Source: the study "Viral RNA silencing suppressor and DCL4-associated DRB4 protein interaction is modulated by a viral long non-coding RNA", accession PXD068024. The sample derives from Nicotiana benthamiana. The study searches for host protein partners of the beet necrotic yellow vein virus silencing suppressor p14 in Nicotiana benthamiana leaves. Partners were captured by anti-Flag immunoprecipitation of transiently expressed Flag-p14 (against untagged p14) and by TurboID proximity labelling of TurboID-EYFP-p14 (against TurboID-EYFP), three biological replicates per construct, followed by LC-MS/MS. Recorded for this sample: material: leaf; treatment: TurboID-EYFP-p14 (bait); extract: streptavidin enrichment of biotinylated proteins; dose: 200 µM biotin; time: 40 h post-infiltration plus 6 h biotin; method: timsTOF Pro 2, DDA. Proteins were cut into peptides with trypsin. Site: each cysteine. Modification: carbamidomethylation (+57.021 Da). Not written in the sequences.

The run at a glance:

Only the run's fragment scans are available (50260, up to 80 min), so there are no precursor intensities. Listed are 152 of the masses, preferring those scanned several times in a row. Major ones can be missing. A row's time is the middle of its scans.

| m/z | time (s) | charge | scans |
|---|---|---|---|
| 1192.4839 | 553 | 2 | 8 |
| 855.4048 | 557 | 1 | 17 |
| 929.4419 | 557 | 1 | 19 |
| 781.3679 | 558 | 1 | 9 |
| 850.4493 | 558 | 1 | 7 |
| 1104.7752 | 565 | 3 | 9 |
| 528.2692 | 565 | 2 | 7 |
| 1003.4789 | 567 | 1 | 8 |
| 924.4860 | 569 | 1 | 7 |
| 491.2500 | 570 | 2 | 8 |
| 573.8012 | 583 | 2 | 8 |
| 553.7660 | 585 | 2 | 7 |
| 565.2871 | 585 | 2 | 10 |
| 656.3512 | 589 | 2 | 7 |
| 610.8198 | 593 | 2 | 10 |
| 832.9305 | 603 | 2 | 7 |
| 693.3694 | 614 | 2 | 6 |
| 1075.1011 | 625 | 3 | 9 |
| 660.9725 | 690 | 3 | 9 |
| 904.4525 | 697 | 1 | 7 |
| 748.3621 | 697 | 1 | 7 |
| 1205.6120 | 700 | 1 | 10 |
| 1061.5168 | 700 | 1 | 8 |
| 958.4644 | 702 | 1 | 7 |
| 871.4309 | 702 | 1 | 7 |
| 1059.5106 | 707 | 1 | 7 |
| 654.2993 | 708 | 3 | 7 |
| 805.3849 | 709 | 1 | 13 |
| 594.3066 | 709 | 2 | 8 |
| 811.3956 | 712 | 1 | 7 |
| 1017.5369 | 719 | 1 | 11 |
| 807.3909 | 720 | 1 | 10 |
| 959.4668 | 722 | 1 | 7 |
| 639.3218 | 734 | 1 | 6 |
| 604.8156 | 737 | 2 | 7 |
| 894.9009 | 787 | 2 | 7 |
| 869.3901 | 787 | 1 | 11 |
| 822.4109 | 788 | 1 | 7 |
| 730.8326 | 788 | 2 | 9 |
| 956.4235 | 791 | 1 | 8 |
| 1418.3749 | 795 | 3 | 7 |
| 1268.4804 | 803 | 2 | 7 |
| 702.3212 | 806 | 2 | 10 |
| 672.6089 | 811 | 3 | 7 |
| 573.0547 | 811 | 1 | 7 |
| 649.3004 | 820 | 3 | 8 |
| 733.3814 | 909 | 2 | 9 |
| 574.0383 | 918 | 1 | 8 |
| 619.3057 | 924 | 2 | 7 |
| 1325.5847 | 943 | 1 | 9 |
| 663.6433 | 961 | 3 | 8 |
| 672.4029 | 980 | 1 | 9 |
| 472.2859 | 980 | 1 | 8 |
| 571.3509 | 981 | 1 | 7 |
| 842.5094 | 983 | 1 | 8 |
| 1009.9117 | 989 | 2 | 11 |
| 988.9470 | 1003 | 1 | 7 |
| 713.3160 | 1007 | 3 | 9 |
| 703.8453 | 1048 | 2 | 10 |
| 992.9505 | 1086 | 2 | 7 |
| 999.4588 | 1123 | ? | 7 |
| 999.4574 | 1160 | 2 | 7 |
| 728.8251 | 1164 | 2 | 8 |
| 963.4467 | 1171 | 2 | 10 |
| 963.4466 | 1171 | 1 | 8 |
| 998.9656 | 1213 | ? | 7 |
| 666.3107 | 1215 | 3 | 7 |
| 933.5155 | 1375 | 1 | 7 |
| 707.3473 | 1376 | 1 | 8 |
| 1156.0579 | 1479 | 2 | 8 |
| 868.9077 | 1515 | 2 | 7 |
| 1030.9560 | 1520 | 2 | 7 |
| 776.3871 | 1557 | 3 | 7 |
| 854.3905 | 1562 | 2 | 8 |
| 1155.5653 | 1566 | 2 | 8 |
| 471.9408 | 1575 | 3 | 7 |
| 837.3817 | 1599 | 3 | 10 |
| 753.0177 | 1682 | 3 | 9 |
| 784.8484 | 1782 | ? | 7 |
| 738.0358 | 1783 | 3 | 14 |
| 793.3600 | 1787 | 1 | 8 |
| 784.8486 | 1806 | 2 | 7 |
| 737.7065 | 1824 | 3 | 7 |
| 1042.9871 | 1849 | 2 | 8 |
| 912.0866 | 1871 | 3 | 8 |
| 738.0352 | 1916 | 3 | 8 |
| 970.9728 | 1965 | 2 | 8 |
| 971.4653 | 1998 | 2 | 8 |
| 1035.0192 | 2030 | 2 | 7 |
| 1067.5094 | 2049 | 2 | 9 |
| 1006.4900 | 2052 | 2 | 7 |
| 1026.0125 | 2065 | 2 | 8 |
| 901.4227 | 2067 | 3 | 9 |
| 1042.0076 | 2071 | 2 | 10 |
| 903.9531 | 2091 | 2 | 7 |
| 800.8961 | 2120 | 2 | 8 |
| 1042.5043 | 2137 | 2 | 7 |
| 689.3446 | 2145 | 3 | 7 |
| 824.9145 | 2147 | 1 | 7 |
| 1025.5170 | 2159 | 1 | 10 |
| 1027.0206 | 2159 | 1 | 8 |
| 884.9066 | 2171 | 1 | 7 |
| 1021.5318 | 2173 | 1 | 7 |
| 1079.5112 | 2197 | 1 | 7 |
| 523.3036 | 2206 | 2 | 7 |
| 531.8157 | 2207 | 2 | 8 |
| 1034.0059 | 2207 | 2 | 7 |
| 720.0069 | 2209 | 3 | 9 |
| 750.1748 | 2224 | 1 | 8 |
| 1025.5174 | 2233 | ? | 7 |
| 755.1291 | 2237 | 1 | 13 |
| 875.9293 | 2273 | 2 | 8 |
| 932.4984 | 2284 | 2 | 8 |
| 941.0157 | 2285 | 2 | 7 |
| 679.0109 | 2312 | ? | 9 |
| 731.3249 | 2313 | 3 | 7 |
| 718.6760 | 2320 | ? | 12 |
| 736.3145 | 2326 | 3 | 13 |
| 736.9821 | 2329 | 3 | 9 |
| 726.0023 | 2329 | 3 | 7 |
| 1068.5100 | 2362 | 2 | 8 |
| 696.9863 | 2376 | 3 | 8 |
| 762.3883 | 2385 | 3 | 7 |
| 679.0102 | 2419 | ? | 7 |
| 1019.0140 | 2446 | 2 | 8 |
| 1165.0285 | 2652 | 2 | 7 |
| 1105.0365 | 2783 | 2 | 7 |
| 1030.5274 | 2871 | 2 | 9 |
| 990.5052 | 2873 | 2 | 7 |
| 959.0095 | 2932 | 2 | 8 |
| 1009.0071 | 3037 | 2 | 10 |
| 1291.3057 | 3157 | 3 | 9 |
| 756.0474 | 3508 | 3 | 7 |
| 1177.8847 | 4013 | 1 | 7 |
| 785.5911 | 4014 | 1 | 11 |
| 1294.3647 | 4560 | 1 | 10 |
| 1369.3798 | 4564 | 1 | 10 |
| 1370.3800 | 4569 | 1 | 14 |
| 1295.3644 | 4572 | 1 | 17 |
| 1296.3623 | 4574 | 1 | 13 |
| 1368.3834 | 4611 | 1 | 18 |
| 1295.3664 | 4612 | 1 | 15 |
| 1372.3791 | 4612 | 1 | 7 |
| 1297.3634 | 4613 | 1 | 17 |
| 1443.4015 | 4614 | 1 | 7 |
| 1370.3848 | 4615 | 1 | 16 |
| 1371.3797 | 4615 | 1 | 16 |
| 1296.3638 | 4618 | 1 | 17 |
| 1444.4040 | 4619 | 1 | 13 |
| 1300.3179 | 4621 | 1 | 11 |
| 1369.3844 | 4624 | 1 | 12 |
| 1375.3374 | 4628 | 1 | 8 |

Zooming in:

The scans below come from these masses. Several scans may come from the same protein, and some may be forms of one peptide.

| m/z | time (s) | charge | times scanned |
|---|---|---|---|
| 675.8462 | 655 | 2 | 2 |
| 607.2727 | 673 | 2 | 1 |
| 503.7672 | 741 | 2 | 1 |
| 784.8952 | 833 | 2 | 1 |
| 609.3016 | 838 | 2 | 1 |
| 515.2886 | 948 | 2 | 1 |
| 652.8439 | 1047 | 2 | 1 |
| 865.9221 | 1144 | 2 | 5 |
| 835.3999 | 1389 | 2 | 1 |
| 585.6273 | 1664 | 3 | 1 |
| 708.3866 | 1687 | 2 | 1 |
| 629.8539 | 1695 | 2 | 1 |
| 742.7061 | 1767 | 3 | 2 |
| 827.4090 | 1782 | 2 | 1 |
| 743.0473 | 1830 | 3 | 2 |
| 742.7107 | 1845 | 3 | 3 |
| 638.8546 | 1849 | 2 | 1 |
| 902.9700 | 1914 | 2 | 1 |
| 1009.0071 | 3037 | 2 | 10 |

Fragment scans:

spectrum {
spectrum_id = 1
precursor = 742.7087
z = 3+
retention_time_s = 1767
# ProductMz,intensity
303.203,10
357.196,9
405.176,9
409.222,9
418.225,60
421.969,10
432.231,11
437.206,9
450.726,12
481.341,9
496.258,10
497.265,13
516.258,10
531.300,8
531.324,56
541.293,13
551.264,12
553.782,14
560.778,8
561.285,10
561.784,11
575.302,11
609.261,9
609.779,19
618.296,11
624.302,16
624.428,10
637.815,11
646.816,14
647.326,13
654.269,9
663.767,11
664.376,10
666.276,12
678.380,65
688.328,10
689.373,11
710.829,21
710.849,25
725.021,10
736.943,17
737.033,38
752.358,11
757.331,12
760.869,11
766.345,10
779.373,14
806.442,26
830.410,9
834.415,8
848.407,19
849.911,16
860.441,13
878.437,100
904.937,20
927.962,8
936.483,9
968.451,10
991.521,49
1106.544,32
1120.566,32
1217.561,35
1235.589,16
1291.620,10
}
Candidate peptides:
1. LKSVWGFSSNENAQASPYIK | 50%
Ion assignments: y6 = 678.38 | y7 = 806.44 | y9 = 991.52 | y9^2+ = 496.26 | y10 = 1120.57 | y10^2+ = 560.78 | b10 = 1106.54 | b10^2+ = 553.78 | b11 = 1235.59 | b11^2+ = 618.30 | b13^2+ = 710.85 | y8-17 = 860.44 | y11-17 = 1217.56 | b11-17^2+ = 609.78 | b14-17^2+ = 766.35 | precursor-17^3+ = 737.03 | y10^2+ isotope = 561.29 | y10^2+ 2nd isotope = 561.78

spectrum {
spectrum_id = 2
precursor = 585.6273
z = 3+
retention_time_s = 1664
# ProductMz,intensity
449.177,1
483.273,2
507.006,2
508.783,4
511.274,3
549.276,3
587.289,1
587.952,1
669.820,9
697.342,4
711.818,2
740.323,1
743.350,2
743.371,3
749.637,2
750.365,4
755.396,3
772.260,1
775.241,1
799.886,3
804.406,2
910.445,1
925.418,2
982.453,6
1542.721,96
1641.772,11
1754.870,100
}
Candidate peptides:
1. LVGFQDLGGKDDFSTR | 90%
Ion assignments: y6 = 740.32 | y9 = 982.45 | y12^2+ = 669.82 | y13^2+ = 743.35 | y14 = 1542.72 | y15 = 1641.77 | b7-18 = 755.40 | precursor = 1754.87

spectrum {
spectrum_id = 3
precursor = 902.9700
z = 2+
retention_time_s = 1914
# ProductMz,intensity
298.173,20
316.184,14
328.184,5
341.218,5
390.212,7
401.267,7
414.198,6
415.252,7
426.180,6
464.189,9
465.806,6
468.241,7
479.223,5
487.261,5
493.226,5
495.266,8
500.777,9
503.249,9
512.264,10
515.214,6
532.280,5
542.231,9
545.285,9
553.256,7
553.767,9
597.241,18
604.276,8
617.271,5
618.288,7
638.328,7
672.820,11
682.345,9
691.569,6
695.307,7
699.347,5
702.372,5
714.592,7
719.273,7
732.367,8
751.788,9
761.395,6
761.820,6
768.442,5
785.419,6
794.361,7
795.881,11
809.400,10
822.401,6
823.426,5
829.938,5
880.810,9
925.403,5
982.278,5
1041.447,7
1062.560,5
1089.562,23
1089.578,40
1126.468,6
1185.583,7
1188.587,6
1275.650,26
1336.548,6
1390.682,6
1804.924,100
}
Candidate peptides:
1. TTIVDWPGLGYSDRPK | 90%
Ion assignments: y7 = 822.40 | y8^2+ = 468.24 | y10 = 1089.56 | y10^2+ = 545.29 | y11 = 1275.65 | y11^2+ = 638.33 | y12 = 1390.68 | b3 = 316.18 | b4 = 415.25 | b3-18 = 298.17 | b5-18 = 512.26 | b11-18 = 1185.58 | precursor = 1804.92 | int(IVD) = 328.18

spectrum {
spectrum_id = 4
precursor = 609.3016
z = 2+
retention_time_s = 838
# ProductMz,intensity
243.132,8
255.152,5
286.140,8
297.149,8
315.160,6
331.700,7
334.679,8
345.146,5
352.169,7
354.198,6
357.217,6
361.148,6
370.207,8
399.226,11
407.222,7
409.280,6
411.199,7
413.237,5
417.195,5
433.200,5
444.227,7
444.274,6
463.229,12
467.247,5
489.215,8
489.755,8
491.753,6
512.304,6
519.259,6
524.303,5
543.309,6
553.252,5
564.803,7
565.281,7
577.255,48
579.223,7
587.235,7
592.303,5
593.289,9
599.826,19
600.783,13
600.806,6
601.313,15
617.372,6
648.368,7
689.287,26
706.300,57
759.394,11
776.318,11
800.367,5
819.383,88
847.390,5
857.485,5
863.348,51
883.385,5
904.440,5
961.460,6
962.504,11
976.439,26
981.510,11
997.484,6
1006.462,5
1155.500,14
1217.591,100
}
Candidate peptides:
1. VGEILEGSEER | 99%
Ion assignments: y3 = 433.20 | y5 = 577.26 | y6 = 706.30 | y7 = 819.38 | b3 = 286.14 | b4 = 399.23 | b5 = 512.30 | y6-17^2+ = 345.15 | precursor-17^2+ = 600.78 | precursor = 1217.59 | int(GEIL) = 413.24

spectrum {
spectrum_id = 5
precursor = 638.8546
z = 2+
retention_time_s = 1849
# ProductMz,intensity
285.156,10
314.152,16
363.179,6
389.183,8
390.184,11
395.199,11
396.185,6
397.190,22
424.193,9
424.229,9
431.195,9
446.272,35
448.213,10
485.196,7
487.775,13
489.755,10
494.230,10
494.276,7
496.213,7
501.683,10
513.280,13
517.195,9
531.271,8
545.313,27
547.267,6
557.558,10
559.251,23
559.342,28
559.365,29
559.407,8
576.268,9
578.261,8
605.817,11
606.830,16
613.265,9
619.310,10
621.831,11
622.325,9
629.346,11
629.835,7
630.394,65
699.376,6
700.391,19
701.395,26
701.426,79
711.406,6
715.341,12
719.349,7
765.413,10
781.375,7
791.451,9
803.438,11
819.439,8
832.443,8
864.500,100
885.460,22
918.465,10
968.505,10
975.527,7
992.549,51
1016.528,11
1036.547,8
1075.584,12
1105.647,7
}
Candidate peptides:
1. GNLQYAALSALR | 99%
Ion assignments: y4 = 446.27 | y5 = 559.37 | y6 = 630.39 | y7 = 701.43 | y8 = 864.50 | y9 = 992.55 | y10 = 1105.65 | b3 = 285.16 | b5 = 576.27 | b9 = 918.47 | y8-17^2+ = 424.23 | y9-17 = 975.53 | y9-18^2+ = 487.78 | b4-18 = 395.20 | b4-17 = 396.19 | b5-17 = 559.25

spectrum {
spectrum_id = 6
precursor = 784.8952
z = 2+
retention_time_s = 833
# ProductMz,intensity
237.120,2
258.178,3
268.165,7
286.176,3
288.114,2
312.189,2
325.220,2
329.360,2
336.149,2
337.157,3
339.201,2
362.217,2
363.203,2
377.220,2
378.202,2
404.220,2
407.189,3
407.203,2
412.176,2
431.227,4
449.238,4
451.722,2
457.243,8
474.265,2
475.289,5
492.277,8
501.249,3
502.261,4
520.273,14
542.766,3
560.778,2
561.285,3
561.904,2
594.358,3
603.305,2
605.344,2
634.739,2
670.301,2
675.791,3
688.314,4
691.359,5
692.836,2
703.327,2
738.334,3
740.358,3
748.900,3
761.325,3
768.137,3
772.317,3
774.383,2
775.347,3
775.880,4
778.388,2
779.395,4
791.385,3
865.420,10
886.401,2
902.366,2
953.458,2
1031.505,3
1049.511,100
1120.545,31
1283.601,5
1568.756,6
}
Candidate peptides:
1. ALTYAPSSSSEISQK | 99%
Ion assignments: y4 = 475.29 | y6 = 691.36 | y7 = 778.39 | y8 = 865.42 | y10 = 1049.51 | y11 = 1120.55 | y11^2+ = 560.78 | y12 = 1283.60 | y13^2+ = 692.84 | b3 = 286.18 | b4 = 449.24 | b5 = 520.27 | b8 = 791.39 | y10-18 = 1031.51 | y14-18^2+ = 740.36 | b3-18 = 268.17 | b4-18 = 431.23 | b5-18 = 502.26 | a3 = 258.18 | a5 = 492.28 | precursor-18^2+ = 775.88 | int(LTY) = 378.20 | y11^2+ isotope = 561.29

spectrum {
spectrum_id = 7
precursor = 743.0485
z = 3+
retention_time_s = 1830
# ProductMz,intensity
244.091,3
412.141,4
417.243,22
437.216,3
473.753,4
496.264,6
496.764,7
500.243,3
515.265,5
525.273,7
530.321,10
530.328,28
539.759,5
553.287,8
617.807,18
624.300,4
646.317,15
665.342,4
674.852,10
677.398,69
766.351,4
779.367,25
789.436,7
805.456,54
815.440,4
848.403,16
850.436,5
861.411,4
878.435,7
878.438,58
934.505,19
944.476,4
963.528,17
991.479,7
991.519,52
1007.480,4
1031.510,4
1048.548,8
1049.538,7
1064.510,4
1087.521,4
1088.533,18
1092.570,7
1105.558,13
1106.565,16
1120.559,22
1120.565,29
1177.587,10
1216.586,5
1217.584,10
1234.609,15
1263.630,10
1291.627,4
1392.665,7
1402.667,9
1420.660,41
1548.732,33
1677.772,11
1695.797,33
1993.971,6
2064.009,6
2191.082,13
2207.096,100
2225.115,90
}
Candidate peptides:
1. LKSVWGFSSNENAQASPYIK via the M+1 peak | 30%
Ion assignments: y9 = 991.52 | y9^2+ = 496.26 | y10 = 1120.57 | y11 = 1234.61 | y11^2+ = 617.81 | b9^2+ = 496.76 | b10 = 1106.57 | b14 = 1548.73 | y11-18 = 1216.59 | b11-18 = 1217.58 | b13-18 = 1402.67 | b19-18^2+ = 1031.51

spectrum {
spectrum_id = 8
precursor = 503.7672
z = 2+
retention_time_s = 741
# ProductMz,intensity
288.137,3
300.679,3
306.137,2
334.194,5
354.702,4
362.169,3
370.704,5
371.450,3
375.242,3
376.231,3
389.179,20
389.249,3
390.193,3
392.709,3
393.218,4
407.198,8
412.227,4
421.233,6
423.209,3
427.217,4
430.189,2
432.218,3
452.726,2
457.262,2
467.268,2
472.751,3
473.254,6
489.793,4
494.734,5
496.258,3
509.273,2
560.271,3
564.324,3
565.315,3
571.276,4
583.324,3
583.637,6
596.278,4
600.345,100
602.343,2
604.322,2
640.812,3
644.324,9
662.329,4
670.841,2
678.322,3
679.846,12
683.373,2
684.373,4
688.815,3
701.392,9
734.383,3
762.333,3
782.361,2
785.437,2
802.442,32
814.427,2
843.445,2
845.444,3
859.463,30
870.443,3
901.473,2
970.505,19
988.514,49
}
Candidate peptides:
1. FGTTPQSIR | 99%
Ion assignments: y3 = 375.24 | y5 = 600.35 | y5^2+ = 300.68 | y6 = 701.39 | y7 = 802.44 | y8 = 859.46 | b4 = 407.20 | y5-17 = 583.32 | y6-18 = 683.37 | y6-17 = 684.37 | y7-17^2+ = 393.22 | y8-18^2+ = 421.23 | b3-18 = 288.14 | b4-18 = 389.18

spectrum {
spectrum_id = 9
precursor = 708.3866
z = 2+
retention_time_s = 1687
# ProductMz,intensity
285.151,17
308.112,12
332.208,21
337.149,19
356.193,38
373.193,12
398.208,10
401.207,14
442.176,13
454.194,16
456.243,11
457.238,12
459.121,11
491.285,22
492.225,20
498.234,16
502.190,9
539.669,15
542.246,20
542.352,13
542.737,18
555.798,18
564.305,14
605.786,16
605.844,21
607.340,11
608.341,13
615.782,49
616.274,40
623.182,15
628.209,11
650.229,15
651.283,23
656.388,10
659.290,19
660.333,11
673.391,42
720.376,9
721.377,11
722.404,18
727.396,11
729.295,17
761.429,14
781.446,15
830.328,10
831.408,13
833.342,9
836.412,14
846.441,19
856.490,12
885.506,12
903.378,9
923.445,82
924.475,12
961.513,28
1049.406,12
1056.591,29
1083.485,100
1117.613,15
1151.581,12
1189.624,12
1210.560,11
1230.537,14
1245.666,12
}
Candidate peptides:
1. AVQGVSFADPVAVR | 90%
Ion assignments: y9 = 961.51 | y11 = 1117.61 | y12 = 1245.67 | b4 = 356.19

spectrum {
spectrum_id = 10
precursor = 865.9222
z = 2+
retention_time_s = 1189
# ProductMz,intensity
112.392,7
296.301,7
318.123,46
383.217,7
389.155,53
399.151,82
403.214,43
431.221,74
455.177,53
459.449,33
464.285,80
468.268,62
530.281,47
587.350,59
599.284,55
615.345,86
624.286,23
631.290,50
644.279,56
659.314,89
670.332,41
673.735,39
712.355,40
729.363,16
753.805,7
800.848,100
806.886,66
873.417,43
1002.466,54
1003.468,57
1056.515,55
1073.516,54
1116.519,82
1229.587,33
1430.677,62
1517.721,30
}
Candidate peptides:
1. LTSEALNEDVEFHAR | 99%
Ion assignments: y3 = 383.22 | y4 = 530.28 | y5 = 659.31 | y7 = 873.42 | y8 = 1002.47 | y9 = 1116.52 | y10 = 1229.59 | b4 = 431.22 | b6 = 615.35 | b7-17 = 712.36 | y8 isotope = 1003.47

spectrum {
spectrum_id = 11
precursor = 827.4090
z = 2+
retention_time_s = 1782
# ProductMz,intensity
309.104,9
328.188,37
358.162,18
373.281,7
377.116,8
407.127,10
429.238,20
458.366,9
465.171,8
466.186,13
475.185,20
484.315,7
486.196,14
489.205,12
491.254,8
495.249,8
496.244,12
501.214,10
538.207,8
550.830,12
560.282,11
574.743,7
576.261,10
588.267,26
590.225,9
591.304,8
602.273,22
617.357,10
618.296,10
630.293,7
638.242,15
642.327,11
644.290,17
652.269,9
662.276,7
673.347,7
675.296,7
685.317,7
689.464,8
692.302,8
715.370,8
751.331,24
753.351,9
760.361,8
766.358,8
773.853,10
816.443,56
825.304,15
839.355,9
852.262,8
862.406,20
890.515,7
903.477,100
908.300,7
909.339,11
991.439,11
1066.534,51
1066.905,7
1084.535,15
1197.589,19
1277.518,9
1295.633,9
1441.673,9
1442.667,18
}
Candidate peptides:
1. VLDEMYSAQDELIK | 99%
Ion assignments: y3 = 373.28 | y5 = 617.36 | y7 = 816.44 | y8 = 903.48 | y9 = 1066.53 | y10 = 1197.59 | y12 = 1441.67 | b3 = 328.19 | b5 = 588.27 | b6 = 751.33 | y4-18 = 484.32 | int(LDE) = 358.16 | int(LDEM) = 489.21

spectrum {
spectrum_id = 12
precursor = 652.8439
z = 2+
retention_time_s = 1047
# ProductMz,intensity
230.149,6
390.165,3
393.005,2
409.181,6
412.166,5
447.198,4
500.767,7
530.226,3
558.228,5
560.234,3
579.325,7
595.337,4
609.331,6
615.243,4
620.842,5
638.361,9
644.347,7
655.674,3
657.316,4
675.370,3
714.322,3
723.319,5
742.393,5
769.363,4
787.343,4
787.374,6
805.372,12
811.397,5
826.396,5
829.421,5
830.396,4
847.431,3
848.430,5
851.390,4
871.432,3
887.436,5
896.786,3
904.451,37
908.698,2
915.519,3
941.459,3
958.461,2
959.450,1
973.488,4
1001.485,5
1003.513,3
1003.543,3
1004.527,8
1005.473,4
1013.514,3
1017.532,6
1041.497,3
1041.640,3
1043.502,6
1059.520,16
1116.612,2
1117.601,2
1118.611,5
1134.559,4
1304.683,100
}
Candidate peptides:
1. STLVGHDTFTKV | 99%
Ion assignments: y5 = 595.34 | y7 = 847.43 | y8 = 904.45 | y9 = 1003.51 | y10 = 1116.61 | y11^2+ = 609.33 | b8 = 811.40 | b9 = 958.46 | b10 = 1059.52 | y7-18 = 829.42 | y7-17 = 830.40 | y8-17 = 887.44 | b10-18 = 1041.50 | precursor = 1304.68 | int(VGHD) = 409.18

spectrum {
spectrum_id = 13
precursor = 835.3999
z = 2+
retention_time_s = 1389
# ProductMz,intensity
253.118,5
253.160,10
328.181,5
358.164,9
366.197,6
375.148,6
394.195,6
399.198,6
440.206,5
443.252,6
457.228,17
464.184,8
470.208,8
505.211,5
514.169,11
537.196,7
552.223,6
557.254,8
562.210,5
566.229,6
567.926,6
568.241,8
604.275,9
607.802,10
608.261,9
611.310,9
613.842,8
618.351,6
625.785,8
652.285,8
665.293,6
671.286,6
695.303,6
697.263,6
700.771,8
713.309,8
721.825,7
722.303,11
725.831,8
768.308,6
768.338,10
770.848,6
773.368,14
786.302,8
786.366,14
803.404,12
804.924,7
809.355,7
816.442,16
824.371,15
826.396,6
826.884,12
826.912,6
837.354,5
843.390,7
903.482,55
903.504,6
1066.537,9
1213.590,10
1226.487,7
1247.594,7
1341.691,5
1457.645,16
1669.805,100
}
Compared with scan 11, the neutral mass is about 15.98 Da heavier. The peaks in common include that scan's b3, y7, y8 and y9. Shifted by that mass: that scan's y10 to 1213.59, y12 to 1457.65.
Candidate peptides:
1. VLDEM[+15.9949]YSAQDELIK | 90%
Ion assignments: y7 = 816.44 | y8 = 903.48 | y9 = 1066.54 | y10 = 1213.59 | y12 = 1457.65 | b3 = 328.18 | b4 = 457.23 | b5 = 604.28 | precursor-64^2+ = 803.40 | precursor-18^2+ = 826.40 | precursor-17^2+ = 826.88 | precursor = 1669.81

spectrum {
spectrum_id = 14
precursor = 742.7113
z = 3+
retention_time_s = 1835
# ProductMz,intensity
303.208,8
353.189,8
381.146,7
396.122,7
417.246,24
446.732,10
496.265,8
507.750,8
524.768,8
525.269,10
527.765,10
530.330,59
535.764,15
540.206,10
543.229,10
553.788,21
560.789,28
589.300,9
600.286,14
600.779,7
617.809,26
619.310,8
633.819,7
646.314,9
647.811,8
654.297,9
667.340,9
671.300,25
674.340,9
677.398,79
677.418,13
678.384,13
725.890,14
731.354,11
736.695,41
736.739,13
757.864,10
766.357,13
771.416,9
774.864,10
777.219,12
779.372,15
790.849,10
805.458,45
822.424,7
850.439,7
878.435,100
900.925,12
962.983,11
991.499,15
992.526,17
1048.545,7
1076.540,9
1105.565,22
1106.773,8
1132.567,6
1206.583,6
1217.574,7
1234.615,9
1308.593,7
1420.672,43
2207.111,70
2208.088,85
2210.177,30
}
Candidate peptides:
1. LKSVWGFSSNENAQASPYIK | 55%
Ion assignments: y6 = 678.38 | y9^2+ = 496.27 | y10^2+ = 560.79 | y11 = 1234.62 | y11^2+ = 617.81 | b9 = 992.53 | b10^2+ = 553.79 | b13 = 1420.67 | b14-17^2+ = 766.36

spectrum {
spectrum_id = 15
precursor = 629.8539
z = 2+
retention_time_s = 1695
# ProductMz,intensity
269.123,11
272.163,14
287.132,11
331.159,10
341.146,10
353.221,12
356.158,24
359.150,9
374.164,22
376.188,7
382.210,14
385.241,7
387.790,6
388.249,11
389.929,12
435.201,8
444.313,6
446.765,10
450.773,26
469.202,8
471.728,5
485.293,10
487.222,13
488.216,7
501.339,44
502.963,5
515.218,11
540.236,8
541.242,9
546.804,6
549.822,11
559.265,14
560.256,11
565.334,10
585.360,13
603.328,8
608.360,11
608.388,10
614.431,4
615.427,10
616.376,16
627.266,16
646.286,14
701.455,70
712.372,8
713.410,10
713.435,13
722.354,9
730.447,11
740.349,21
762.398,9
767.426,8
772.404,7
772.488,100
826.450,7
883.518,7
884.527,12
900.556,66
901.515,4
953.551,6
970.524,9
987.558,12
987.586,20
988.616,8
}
Candidate peptides:
1. [+42.0106]-ASASQASLLLQK | 99%
Ion assignments: y3 = 388.25 | y4 = 501.34 | y5 = 614.43 | y6 = 701.46 | y7 = 772.49 | y8 = 900.56 | y8^2+ = 450.77 | y9 = 987.59 | b4 = 359.15 | b5 = 487.22 | y8-17 = 883.52 | y9-18^2+ = 485.29 | b4-18 = 341.15 | b5-18 = 469.20 | b6-18 = 540.24 | b7-18 = 627.27 | b8-18 = 740.35 | a4 = 331.16 | int(SASQ) = 374.16 | int(ASLL) = 385.24

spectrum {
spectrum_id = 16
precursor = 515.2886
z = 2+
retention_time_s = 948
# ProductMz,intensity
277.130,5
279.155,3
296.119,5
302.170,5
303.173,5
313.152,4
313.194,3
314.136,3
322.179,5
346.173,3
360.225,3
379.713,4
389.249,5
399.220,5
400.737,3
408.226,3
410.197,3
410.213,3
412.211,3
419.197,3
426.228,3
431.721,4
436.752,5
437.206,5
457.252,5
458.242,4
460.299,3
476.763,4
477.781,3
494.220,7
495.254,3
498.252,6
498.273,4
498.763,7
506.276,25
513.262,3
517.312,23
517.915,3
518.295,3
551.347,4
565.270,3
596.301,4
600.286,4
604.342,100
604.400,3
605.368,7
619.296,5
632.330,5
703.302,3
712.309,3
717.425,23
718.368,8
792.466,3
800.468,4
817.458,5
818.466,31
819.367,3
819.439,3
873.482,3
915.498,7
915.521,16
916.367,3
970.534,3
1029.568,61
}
Candidate peptides:
1. NPTLSGALTR | 99%
Ion assignments: y3 = 389.25 | y5 = 517.31 | y6 = 604.34 | y7 = 717.43 | y8 = 818.47 | y9 = 915.52 | b3 = 313.15 | b4 = 426.23 | b5 = 513.26 | y8-18 = 800.47 | y8-18^2+ = 400.74 | b3-17 = 296.12 | b4-18 = 408.23 | b5-18 = 495.25 | precursor-18^2+ = 506.28 | precursor = 1029.57 | int(TLS) = 302.17 | int(PTLS) = 399.22

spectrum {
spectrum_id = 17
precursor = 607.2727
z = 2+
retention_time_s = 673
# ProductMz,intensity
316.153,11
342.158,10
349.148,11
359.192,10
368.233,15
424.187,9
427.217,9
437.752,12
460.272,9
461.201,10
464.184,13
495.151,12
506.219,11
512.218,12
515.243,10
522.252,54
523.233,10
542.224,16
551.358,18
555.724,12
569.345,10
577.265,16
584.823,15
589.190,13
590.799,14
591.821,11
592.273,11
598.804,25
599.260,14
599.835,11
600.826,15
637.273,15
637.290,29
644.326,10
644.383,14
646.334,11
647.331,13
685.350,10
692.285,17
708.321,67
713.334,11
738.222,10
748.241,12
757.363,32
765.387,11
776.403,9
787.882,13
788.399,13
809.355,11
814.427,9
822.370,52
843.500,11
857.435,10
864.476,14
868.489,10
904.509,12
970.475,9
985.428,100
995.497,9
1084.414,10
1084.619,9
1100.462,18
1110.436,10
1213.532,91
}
Candidate peptides:
1. LDYNADVM[+15.9949]EK | 99%
Ion assignments: y4 = 522.25 | y5 = 637.29 | y6 = 708.32 | y7 = 822.37 | y8 = 985.43 | y9 = 1100.46 | b4 = 506.22 | b5 = 577.27 | b6 = 692.29 | y3-64 = 359.19 | y6-64 = 644.33 | y9-17^2+ = 542.22 | precursor = 1213.53 | int(YNA) = 349.15

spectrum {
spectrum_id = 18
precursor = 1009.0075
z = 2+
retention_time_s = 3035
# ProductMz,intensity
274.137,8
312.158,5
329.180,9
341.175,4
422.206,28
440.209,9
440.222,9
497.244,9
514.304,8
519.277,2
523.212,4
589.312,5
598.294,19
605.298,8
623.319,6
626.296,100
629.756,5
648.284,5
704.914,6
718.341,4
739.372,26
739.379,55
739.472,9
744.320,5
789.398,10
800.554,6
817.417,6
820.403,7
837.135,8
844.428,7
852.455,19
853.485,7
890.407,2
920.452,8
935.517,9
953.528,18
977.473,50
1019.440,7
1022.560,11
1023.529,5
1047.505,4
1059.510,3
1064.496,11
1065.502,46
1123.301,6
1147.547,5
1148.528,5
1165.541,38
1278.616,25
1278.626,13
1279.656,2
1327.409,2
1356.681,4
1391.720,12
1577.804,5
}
Candidate peptides:
1. INTQ[-17.0265]WLLTSGTTEANAWK | 55%
2. IN[-17.0265]TQWLLTSGTTEANAWK | 15%
Ion assignments (first sequence): y5 = 589.31 | y6 = 718.34 | y8 = 920.45 | y9 = 977.47 | y10 = 1064.50 | y11 = 1165.54 | y12 = 1278.63 | y13 = 1391.72 | y14 = 1577.80 | y14^2+ = 789.40 | b3 = 329.18 | b4 = 440.21 | b5 = 626.30 | b6 = 739.38 | b7 = 852.46 | b8 = 953.53 | y11-18 = 1147.55 | y11-17 = 1148.53 | b3-17 = 312.16 | b4-18 = 422.21 | b8-18 = 935.52 | b9-17 = 1023.53 | a5 = 598.29 | int(WLLT) = 514.30

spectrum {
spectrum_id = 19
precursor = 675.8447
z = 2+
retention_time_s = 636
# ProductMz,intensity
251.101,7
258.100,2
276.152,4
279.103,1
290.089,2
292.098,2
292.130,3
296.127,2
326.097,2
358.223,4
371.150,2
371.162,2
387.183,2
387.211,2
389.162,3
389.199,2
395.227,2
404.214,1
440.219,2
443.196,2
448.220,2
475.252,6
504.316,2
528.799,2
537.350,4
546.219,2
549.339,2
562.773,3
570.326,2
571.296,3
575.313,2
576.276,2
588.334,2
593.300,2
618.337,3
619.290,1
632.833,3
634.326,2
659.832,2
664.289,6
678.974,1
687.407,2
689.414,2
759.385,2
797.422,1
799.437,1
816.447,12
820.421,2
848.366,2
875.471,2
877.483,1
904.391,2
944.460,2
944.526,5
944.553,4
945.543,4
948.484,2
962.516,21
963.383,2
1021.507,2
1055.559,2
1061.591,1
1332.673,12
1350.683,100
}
Candidate peptides:
1. DYQKEVLAQEK | 99%
Ion assignments: y2 = 276.15 | y3 = 404.21 | y4 = 475.25 | y5 = 588.33 | y6 = 687.41 | y7 = 816.45 | y8 = 944.55 | y10^2+ = 618.34 | b2 = 279.10 | b5 = 664.29 | y3-17 = 387.18 | y5-18 = 570.33 | y9-17 = 1055.56 | a2 = 251.10 | precursor = 1350.68

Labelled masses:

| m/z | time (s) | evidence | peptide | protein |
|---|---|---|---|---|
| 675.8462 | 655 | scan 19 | DYQKEVLAQEK | Thioredoxin domain-containing protein PLP3B-like (A0A1U7V508) |
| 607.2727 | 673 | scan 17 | LDYNADVM[+15.9949]EK | Uncharacterized protein LOC104233849 (A0A1U7X412) |
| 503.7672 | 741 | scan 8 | FGTTPQSIR | LysM domain receptor-like kinase 4 (A0A1U7VKX9) |
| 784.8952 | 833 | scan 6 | ALTYAPSSSSEISQK | Uncharacterized protein LOC107768943 isoform X2 (A0AC58SGC5) |
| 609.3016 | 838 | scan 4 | VGEILEGSEER | LysM domain receptor-like kinase 4 (A0A1U7VKX9) |
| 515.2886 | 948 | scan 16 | NPTLSGALTR | Uncharacterized protein LOC107768943 isoform X2 (A0AC58SGC5) |
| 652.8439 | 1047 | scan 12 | STLVGHDTFTKV | Streptavidin (P22629) of Streptomyces avidinii, a contaminant |
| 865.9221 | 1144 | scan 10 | LTSEALNEDVEFHAR | Uncharacterized protein LOC107768943 isoform X2 (A0AC58SGC5) |
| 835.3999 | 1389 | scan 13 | VLDEM[+15.9949]YSAQDELIK | Uncharacterized protein LOC107768943 isoform X2 (A0AC58SGC5) |
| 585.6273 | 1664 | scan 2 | LVGFQDLGGKDDFSTR | Thioredoxin domain-containing protein PLP3B-like (A0A1U7V508) |
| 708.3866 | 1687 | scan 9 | AVQGVSFADPVAVR | Uncharacterized protein LOC107768943 isoform X2 (A0AC58SGC5) |
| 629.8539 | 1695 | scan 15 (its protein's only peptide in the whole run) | [+42.0106]-ASASQASLLLQK | E2 ubiquitin-conjugating enzyme (A0A1U7WVU3) (rests on one peptide) |
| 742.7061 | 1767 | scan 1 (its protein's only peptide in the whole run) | LKSVWGFSSNENAQASPYIK (uncertain) | Histone-lysine N-methyltransferase SUVR5 (A0A1S3ZXC8), if the peptide is right (rests on one peptide) |
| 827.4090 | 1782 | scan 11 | VLDEMYSAQDELIK | Uncharacterized protein LOC107768943 isoform X2 (A0AC58SGC5) |
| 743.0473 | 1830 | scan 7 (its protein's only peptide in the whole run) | LKSVWGFSSNENAQASPYIK via the M+1 peak (only a guess) | Histone-lysine N-methyltransferase SUVR5 (A0A1S3ZXC8), if the peptide is right (rests on one peptide) |
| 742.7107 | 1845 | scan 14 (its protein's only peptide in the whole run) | LKSVWGFSSNENAQASPYIK (uncertain) | Histone-lysine N-methyltransferase SUVR5 (A0A1S3ZXC8), if the peptide is right (rests on one peptide) |
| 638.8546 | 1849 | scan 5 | GNLQYAALSALR | Uncharacterized protein LOC107768943 isoform X2 (A0AC58SGC5) |
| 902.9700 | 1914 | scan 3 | TTIVDWPGLGYSDRPK | Uncharacterized protein LOC104233849 (A0A1U7X412) |
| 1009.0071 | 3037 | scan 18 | INTQ[-17.0265]WLLTSGTTEANAWK (uncertain) | Streptavidin (P22629) of Streptomyces avidinii, a contaminant, if the peptide is right |

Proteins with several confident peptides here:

- Scans 2 and 19: 2 peptides of Thioredoxin domain-containing protein PLP3B-like (LOC104212472, A0A1U7V508, Nicotiana sylvestris). These scans cover residues 25-35 and 170-185 of its 228 residues.
- Scans 3 and 17: 2 peptides of Uncharacterized protein LOC104233849 (LOC104233849, A0A1U7X412, Nicotiana sylvestris). These scans cover residues 124-149 of its 372 residues.
- Scans 4 and 8: 2 peptides of LysM domain receptor-like kinase 4 (LOC104214957, A0A1U7VKX9, Nicotiana sylvestris). These scans cover residues 219-227 and 562-572 of its 646 residues.
- Scans 5, 6, 9, 10, 11, 13 and 16: 6 peptides of Uncharacterized protein LOC107768943 isoform X2 (LOC107768943, A0AC58SGC5, Nicotiana tabacum). These scans cover residues 200-214, 221-235, 272-283, 298-311, 764-773 and 852-865 of its 1204 residues.